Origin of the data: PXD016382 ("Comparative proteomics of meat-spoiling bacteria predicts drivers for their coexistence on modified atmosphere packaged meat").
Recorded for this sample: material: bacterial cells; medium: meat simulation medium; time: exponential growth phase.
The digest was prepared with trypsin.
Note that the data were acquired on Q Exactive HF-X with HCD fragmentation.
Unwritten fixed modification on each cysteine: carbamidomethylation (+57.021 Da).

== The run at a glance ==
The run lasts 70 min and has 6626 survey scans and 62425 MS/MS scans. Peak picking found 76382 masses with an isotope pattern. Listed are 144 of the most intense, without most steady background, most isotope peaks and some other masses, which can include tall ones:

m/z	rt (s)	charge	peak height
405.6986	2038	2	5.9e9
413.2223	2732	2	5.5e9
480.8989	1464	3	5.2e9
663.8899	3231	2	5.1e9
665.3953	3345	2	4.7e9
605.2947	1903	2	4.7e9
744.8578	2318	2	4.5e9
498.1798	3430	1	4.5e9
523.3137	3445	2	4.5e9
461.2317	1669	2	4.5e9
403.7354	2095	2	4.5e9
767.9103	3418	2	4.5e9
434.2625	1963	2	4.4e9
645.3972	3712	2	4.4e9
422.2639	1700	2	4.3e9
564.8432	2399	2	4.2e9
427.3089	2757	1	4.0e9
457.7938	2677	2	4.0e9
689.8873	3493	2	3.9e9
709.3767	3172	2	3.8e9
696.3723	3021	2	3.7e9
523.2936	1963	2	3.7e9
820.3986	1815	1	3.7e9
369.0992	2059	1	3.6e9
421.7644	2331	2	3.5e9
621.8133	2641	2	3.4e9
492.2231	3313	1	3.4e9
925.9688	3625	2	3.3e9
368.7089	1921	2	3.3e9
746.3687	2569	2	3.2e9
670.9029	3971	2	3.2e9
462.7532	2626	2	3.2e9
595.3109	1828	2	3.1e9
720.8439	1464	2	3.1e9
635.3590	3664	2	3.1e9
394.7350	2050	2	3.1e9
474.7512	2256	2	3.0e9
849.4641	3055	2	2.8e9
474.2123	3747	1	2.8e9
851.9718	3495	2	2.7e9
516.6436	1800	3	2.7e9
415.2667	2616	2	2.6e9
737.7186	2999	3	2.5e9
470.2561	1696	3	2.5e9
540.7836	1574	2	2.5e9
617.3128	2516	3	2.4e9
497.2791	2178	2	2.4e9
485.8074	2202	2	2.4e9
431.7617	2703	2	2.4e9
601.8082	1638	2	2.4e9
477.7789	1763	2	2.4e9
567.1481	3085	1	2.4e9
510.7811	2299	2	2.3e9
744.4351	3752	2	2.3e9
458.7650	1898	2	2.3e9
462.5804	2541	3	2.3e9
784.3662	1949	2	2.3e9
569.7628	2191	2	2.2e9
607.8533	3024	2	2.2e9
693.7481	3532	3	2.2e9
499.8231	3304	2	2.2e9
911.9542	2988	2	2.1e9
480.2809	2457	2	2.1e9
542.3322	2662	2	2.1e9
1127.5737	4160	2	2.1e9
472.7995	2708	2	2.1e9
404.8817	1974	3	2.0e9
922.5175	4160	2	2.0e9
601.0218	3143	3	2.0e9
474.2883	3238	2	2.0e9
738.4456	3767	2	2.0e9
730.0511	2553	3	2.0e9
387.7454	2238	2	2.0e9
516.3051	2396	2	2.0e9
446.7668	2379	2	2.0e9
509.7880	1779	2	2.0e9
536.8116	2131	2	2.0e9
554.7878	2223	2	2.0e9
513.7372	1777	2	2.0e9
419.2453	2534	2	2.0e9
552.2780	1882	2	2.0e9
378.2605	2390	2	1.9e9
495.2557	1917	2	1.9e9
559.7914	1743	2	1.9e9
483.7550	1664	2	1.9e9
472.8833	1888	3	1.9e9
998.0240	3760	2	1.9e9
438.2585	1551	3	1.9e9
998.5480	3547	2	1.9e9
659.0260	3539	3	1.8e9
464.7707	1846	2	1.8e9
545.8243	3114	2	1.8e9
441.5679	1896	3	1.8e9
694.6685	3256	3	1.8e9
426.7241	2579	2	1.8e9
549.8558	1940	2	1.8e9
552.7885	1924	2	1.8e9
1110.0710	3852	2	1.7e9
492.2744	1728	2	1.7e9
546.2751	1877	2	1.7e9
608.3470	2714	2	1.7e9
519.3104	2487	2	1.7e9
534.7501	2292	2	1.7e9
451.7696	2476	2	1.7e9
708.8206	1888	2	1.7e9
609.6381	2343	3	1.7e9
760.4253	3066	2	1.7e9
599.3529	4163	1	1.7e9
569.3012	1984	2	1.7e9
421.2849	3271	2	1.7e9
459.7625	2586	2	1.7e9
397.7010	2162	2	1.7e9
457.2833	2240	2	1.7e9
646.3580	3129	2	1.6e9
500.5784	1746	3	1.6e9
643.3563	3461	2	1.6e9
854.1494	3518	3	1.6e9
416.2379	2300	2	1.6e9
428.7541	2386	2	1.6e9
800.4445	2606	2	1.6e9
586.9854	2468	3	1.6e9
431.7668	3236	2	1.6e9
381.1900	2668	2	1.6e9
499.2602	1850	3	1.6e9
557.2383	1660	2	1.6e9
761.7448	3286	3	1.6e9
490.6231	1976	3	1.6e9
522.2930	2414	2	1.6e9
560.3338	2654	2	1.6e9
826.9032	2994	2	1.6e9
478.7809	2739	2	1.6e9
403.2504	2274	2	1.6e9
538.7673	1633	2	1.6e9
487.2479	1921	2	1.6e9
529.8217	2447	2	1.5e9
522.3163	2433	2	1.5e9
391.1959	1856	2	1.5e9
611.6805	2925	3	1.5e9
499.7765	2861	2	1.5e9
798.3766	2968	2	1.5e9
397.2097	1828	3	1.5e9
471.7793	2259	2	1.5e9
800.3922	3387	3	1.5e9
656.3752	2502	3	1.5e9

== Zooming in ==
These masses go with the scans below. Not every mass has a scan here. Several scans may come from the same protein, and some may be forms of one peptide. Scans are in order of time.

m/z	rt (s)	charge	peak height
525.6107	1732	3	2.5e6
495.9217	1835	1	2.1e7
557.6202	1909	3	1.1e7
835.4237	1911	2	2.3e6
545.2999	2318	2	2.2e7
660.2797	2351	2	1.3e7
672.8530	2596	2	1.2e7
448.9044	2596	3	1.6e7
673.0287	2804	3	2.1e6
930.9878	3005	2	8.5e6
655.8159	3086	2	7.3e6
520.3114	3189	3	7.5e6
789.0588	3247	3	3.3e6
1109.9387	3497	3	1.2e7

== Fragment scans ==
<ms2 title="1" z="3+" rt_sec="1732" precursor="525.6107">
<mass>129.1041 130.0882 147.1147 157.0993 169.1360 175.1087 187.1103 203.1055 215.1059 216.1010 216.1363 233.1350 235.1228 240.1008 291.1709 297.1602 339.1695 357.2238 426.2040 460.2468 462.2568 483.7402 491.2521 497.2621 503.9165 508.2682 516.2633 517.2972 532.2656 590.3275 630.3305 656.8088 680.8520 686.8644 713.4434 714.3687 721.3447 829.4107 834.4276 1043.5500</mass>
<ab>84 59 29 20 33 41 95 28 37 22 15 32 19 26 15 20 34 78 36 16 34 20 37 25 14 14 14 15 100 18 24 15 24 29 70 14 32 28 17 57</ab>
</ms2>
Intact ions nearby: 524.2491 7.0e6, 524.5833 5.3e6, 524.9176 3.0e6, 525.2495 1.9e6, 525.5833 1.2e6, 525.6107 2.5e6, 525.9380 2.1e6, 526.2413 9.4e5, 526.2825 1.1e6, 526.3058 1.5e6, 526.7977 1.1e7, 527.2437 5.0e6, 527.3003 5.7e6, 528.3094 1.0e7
Candidate: TTNSKPLNEVAEGSK
Estimated confidence: 0.90
Also possible: none in contention
From: PTS system mannose/fructose/sorbose family transporter subunit IID (RAK27_00260, A0AAW9JL25)
Identified fragments:
  147.1147 y1+
  291.1709 y3+
  491.2521 y5+
  590.3275 y6+
  1043.5500 y10+
  686.8644 y13++
  203.1055 b2+
  129.1041 y1-H2O+
  130.0882 y1-NH3+
  216.1363 y2-H2O+
  175.1087 a2+

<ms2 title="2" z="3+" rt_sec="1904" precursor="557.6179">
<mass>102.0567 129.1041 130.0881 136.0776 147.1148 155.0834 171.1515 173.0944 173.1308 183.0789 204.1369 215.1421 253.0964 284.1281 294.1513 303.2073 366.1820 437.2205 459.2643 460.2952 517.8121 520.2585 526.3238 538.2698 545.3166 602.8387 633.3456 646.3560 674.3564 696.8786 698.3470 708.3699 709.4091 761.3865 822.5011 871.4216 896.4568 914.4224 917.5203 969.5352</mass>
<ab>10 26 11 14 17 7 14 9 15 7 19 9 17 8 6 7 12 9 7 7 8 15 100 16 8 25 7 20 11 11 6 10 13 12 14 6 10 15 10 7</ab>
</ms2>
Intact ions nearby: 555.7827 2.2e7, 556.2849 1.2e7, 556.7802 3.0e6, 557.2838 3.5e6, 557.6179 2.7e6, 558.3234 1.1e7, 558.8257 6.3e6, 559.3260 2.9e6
Candidate: DHLATIGNSSENQVGK at M+1
Estimated confidence: 0.99
Also possible: none in contention
From: AI-2E family transporter (RAK27_07510, A0AAW9JPD7)
Identified fragments:
  147.1148 y1+
  204.1369 y2+
  303.2073 y3+
  545.3166 y5+
  674.3564 y6+
  761.3865 y7+
  253.0964 b2+
  366.1820 b3+
  437.2205 b4+
  538.2698 b5+
  708.3699 b7+
  129.1041 y1-H2O+
  130.0881 y1-NH3+
  520.2585 b5-H2O+
  633.3456 b6-H2O+
  102.0567 immonium E

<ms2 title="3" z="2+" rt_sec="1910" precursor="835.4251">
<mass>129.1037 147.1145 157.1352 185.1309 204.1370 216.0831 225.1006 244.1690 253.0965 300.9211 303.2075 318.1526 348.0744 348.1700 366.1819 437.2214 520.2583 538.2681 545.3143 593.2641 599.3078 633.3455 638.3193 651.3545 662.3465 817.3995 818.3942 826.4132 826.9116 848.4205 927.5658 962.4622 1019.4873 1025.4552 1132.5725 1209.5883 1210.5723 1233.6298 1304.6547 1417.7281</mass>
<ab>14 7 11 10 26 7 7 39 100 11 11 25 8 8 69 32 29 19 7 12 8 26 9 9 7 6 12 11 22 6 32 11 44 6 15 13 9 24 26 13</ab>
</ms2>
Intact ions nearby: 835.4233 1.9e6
Candidate: DHLATIGNSSENQVGK
Estimated confidence: 0.99
Also possible: none in contention
From: AI-2E family transporter (RAK27_07510, A0AAW9JPD7)
Identified fragments:
  147.1145 y1+
  204.1370 y2+
  303.2075 y3+
  545.3143 y5+
  848.4205 y8+
  962.4622 y9+
  1019.4873 y10+
  1132.5725 y11+
  1233.6298 y12+
  1304.6547 y13+
  253.0965 b2+
  366.1819 b3+
  437.2214 b4+
  538.2681 b5+
  651.3545 b6+
  129.1037 y1-H2O+
  348.1700 b3-H2O+
  520.2583 b5-H2O+
  633.3455 b6-H2O+
  225.1006 a2+
  826.4132 prec-H2O++
  826.9116 prec-NH3++
  157.1352 LA-CO internal
  185.1309 LA internal

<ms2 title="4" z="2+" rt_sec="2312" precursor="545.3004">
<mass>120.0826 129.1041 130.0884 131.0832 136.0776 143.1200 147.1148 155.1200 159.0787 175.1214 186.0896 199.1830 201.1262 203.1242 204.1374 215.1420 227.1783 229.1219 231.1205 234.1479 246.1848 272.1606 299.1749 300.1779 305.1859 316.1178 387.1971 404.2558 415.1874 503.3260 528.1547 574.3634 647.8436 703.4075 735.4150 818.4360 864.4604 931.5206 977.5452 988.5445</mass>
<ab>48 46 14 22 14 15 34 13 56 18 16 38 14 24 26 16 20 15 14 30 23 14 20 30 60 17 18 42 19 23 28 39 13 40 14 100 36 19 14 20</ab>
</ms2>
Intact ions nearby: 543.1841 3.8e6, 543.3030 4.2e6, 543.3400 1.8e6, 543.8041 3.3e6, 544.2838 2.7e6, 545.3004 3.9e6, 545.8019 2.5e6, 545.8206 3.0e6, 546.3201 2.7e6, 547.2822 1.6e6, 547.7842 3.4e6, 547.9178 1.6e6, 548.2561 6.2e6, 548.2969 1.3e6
Candidate: TGLDEAVVTGK
Estimated confidence: 0.99
Also possible: none in contention
From: Acetyl-coenzyme A carboxylase carboxyl transferase subunit beta (accD, A0AAW9K127)
Identified fragments:
  147.1148 y1+
  204.1374 y2+
  305.1859 y3+
  404.2558 y4+
  503.3260 y5+
  574.3634 y6+
  703.4075 y7+
  818.4360 y8+
  931.5206 y9+
  988.5445 y10+
  159.0787 b2+
  272.1606 b3+
  387.1971 b4+
  129.1041 y1-H2O+
  130.0884 y1-NH3+
  131.0832 a2+
  201.1262 VT internal
  229.1219 LD internal
  316.1178 DEA internal
  415.1874 GLDE internal

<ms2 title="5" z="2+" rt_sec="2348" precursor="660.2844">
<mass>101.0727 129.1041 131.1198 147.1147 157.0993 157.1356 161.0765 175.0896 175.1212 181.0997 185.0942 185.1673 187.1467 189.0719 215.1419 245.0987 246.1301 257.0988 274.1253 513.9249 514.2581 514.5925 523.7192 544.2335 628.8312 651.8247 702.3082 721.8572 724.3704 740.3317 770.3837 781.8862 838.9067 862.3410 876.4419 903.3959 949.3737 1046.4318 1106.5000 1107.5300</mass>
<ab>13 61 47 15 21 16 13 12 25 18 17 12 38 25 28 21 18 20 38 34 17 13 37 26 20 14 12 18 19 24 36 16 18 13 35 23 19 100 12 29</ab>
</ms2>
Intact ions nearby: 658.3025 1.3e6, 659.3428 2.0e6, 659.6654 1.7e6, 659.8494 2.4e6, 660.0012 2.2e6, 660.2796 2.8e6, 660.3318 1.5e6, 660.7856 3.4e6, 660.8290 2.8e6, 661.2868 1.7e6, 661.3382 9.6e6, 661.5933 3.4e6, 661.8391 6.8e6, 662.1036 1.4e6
Candidate: ICPSCGYCFR
Estimated confidence: 0.90
Also possible: none in contention
From: Acetyl-coenzyme A carboxylase carboxyl transferase subunit beta (accD, A0AAW9K127)
Identified fragments:
  175.1212 y1+
  702.3082 y5+
  862.3410 y6+
  949.3737 y7+
  1046.4318 y8+
  523.7192 y8++
  274.1253 b2+
  246.1301 a2+

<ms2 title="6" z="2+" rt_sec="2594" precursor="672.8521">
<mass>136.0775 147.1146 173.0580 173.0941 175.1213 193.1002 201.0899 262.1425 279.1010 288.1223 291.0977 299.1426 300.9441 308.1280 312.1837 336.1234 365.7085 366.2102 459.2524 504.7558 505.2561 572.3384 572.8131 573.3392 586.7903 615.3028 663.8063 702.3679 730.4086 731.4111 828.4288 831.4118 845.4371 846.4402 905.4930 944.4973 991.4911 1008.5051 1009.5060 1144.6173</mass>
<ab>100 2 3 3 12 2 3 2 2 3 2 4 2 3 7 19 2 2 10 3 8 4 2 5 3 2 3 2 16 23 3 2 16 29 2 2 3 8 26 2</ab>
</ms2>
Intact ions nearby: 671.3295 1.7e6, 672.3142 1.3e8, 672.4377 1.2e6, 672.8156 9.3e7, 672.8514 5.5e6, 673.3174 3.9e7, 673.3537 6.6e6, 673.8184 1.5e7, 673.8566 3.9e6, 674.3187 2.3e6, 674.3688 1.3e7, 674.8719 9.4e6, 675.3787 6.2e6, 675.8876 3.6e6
Candidate: AESLLEHGFVDK
Estimated confidence: 0.90
Also possible: none in contention
From: Acetyl-coenzyme A carboxylase carboxyl transferase subunit beta (accD, A0AAW9K127)
Identified fragments:
  147.1146 y1+
  262.1425 y2+
  702.3679 y6+
  831.4118 y7+
  944.4973 y8+
  1144.6173 y10+
  572.8131 y10++
  201.0899 b2+
  288.1223 b3+
  173.0941 a2+
Probably mixed in: DGYYDGTIFHR, 2+, precursor 672.31. Ions: b2+ 173.0580, y1+ 175.1213, y2+ 312.1837, b3+ 336.1234, y3+ 459.2524, y4+ 572.3384, y6+ 730.4086, y7+ 845.4371, y8+ 1008.5051

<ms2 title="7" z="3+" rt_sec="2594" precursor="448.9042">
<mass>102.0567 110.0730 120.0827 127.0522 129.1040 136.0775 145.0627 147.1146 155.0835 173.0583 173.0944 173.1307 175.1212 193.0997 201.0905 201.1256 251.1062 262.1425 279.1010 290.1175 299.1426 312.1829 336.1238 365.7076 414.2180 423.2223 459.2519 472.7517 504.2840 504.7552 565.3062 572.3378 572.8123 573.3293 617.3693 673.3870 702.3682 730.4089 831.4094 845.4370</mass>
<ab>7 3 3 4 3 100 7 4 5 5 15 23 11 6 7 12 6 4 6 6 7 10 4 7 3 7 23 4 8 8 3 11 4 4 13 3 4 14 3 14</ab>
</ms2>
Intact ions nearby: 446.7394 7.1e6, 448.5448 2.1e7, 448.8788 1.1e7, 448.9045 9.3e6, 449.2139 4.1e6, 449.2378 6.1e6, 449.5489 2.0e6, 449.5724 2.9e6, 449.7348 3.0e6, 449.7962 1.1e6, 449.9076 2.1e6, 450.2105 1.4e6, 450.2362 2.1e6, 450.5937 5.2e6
The same neutral mass as scan 6, in a different charge state and at about the same time. The peaks in common include scan 6's b2+, y1+, y2+, y6+, y7+ and y10++.
Candidate: AESLLEHGFVDK
Estimated confidence: 0.90
Also possible: none in contention
From: Acetyl-coenzyme A carboxylase carboxyl transferase subunit beta (accD, A0AAW9K127)
Identified fragments:
  147.1146 y1+
  262.1425 y2+
  565.3062 y5+
  702.3682 y6+
  831.4094 y7+
  472.7517 y8++
  572.8123 y10++
  201.0905 b2+
  129.1040 y1-H2O+
  173.0944 a2+
  102.0567 immonium E
  110.0730 immonium H
  120.0827 immonium F
Probably mixed in: DGYYDGTIFHR, 3+, precursor 448.55. Ions: b2+ 173.0583, y1+ 175.1212, y2+ 312.1829, b3+ 336.1238, y3+ 459.2519, y4+ 572.3378, y5+ 673.3870, y6+ 730.4089, y7+ 845.4370

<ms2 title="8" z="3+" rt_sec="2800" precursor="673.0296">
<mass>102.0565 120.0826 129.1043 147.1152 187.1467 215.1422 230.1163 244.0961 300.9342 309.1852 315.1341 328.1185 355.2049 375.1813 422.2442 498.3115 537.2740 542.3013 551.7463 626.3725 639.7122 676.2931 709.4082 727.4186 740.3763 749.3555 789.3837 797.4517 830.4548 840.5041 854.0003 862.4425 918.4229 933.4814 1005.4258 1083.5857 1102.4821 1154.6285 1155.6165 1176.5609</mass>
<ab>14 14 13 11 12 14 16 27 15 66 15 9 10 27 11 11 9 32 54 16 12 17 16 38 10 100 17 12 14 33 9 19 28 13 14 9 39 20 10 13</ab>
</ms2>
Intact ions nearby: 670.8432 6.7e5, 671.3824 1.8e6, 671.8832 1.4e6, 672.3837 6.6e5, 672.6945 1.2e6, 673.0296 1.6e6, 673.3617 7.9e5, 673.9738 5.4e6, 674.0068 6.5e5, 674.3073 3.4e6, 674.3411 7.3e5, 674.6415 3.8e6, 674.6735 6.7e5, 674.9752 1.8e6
Candidate: RVIEQTINEALPDDFQK at M+1
Estimated confidence: 0.99
Also possible: none in contention
From: Acetyl-coenzyme A carboxylase carboxyl transferase subunit beta (accD, A0AAW9K127)
Identified fragments:
  147.1152 y1+
  422.2442 y3+
  537.2740 y4+
  749.3555 y6+
  375.1813 y6++
  862.4425 y7+
  933.4814 y8+
  1176.5609 y10+
  498.3115 b4+
  626.3725 b5+
  727.4186 b6+
  840.5041 b7+
  1083.5857 b9+
  542.3013 b9++
  1154.6285 b10+
  129.1043 y1-H2O+
  709.4082 b6-H2O+
  355.2049 b6-H2O++
  187.1467 TI-CO internal
  215.1422 TI internal
  230.1163 QT internal
  244.0961 NE internal
  315.1341 NEA internal
  328.1185 PDD internal
  102.0565 immonium E
  120.0826 immonium F

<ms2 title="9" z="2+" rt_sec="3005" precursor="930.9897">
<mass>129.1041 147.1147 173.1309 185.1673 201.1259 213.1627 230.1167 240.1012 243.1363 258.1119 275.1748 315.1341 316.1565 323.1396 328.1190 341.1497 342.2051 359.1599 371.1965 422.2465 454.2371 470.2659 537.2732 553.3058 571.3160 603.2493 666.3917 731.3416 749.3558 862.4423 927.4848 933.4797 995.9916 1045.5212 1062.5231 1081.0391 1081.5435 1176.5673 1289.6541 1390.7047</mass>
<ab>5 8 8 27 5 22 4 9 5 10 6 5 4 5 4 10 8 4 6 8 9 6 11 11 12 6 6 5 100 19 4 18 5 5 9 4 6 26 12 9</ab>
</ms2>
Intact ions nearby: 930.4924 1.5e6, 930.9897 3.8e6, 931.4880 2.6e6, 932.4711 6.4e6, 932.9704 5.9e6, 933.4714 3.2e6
Candidate: VIEQTINEALPDDFQK at M+1
Estimated confidence: 0.99
Also possible: none in contention
From: Acetyl-coenzyme A carboxylase carboxyl transferase subunit beta (accD, A0AAW9K127)
Identified fragments:
  147.1147 y1+
  275.1748 y2+
  422.2465 y3+
  537.2732 y4+
  749.3558 y6+
  862.4423 y7+
  933.4797 y8+
  1062.5231 y9+
  1176.5673 y10+
  1289.6541 y11+
  1390.7047 y12+
  213.1627 b2+
  342.2051 b3+
  470.2659 b4+
  571.3160 b5+
  927.4848 b8+
  129.1041 y1-H2O+
  731.3416 y6-H2O+
  553.3058 b5-H2O+
  666.3917 b6-H2O+
  185.1673 a2+
  230.1167 QT internal
  240.1012 EQ-H2O internal
  243.1363 IE internal
  258.1119 EQ internal
  315.1341 NEA internal
  328.1190 PDD internal
  341.1497 EQT-H2O internal
  359.1599 EQT internal
  371.1965 IEQ internal
  603.2493 PDDFQ internal

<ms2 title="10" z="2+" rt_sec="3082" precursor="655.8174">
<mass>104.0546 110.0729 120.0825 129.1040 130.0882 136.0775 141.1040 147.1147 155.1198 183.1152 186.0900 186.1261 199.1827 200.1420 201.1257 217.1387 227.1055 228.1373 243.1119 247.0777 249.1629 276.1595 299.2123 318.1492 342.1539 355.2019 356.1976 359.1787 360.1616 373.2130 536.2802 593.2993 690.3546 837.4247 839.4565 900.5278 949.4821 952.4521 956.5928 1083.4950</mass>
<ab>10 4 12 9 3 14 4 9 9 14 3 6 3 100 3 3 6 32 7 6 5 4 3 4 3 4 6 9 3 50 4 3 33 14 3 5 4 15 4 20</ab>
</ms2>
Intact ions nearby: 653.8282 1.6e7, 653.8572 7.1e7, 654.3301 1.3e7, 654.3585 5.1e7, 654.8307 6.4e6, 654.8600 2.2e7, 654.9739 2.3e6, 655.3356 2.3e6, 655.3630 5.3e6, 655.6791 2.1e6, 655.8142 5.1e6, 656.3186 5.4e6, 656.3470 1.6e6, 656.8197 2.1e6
Candidate: NLMDFPGYPEK
Estimated confidence: 0.99
Also possible: none in contention
From: Acetyl-coenzyme A carboxylase carboxyl transferase subunit beta (accD, A0AAW9K127)
Identified fragments:
  147.1147 y1+
  276.1595 y2+
  373.2130 y3+
  536.2802 y4+
  593.2993 y5+
  690.3546 y6+
  837.4247 y7+
  952.4521 y8+
  1083.4950 y9+
  228.1373 b2+
  359.1787 b3+
  129.1040 y1-H2O+
  130.0882 y1-NH3+
  355.2019 y3-H2O+
  342.1539 b3-NH3+
  200.1420 a2+
  227.1055 PE internal
  247.0777 MD internal
  318.1492 PGY internal
  360.1616 LMD internal
  104.0546 immonium M
  120.0825 immonium F
  136.0775 immonium Y

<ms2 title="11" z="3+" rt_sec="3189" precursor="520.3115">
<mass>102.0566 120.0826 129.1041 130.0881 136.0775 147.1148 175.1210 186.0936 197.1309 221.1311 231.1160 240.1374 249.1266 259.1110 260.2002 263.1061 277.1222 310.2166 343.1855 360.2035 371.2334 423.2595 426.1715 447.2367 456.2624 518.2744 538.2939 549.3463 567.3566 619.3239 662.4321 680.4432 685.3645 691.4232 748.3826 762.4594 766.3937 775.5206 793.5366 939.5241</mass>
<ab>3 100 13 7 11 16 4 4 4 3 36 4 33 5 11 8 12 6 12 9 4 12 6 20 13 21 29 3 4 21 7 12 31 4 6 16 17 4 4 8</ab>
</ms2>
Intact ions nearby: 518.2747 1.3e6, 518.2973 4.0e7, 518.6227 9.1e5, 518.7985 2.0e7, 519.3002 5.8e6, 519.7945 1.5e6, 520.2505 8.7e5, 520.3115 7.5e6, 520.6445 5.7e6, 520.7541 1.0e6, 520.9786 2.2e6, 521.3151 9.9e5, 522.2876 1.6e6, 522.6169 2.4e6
Candidate: EKLPVLIFTASGGAR
Estimated confidence: 0.99
Also possible: none in contention
From: Acetyl-coenzyme A carboxylase carboxyl transferase subunit beta (accD, A0AAW9K127)
Identified fragments:
  175.1210 y1+
  360.2035 y4+
  447.2367 y5+
  518.2744 y6+
  619.3239 y7+
  766.3937 y8+
  371.2334 b3+
  567.3566 b5+
  680.4432 b6+
  748.3826 y8-H2O+
  240.1374 b2-H2O+
  549.3463 b5-H2O+
  662.4321 b6-H2O+
  775.5206 b7-H2O+
  102.0566 a1+
  197.1309 PV internal
  221.1311 FT-CO internal
  231.1160 FT-H2O internal
  249.1266 FT internal
  310.2166 LPV internal
  120.0826 immonium F

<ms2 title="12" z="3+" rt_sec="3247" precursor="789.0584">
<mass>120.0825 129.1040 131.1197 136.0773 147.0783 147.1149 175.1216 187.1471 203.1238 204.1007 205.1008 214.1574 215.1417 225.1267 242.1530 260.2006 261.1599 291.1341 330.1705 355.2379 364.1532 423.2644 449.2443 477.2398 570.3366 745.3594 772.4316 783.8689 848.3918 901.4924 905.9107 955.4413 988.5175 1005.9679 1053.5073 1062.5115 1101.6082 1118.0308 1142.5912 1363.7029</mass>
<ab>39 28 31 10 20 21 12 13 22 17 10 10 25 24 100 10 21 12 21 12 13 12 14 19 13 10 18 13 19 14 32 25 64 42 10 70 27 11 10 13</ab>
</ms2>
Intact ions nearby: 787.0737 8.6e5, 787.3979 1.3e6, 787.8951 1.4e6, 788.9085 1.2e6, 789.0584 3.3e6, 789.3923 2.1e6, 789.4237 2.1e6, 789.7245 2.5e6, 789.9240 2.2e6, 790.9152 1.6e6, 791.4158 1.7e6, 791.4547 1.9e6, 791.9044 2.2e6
Candidate: IQLTVDEGSFEEWDRGIENK
Estimated confidence: 0.90
Also possible: none in contention
From: Acetyl-coenzyme A carboxylase carboxyl transferase subunit beta (accD, A0AAW9K127)
Identified fragments:
  147.1149 y1+
  261.1599 y2+
  783.8689 y13++
  848.3918 y14++
  905.9107 y15++
  955.4413 y16++
  1005.9679 y17++
  1062.5115 y18++
  242.1530 b2+
  355.2379 b3+
  129.1040 y1-H2O+
  1053.5073 y18-H2O++
  1118.0308 y19-NH3++
  225.1267 b2-NH3+
  214.1574 a2+
  364.1532 SFE internal
  120.0825 immonium F
Probably mixed in: ITDFLSENAEVIAR, 2+, precursor 789.42. Ions: y1+ 175.1216, b2+ 215.1417, b3+ 330.1705, b4+ 477.2398, y9+ 988.5175, y10+ 1101.6082, y12+ 1363.7029

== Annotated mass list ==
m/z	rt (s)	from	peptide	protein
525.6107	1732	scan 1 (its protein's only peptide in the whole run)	TTNSKPLNEVAEGSK	PTS system mannose/fructose/sorbose family transporter subunit IID (A0AAW9JL25) (rests on one peptide)
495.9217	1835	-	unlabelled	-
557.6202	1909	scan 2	DHLATIGNSSENQVGK at M+1	AI-2E family transporter (A0AAW9JPD7)
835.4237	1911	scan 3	DHLATIGNSSENQVGK	AI-2E family transporter (A0AAW9JPD7)
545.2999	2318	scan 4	TGLDEAVVTGK	accD
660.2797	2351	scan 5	ICPSCGYCFR	accD
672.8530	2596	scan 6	AESLLEHGFVDK	accD
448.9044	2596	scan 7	AESLLEHGFVDK	accD
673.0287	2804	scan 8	RVIEQTINEALPDDFQK at M+1	accD
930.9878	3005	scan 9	VIEQTINEALPDDFQK at M+1	accD
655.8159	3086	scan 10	NLMDFPGYPEK	accD
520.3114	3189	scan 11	EKLPVLIFTASGGAR	accD
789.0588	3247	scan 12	IQLTVDEGSFEEWDRGIENK	accD
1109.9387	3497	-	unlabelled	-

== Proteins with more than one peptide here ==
- Scans 4, 5, 6, 7, 8, 9, 10, 11 and 12: 8 peptides of Acetyl-coenzyme A carboxylase carboxyl transferase subunit beta (accD, A0AAW9K127). These scans cover residues 54-63, 70-100, 108-118, 158-172 and 237-265 of its 283 residues.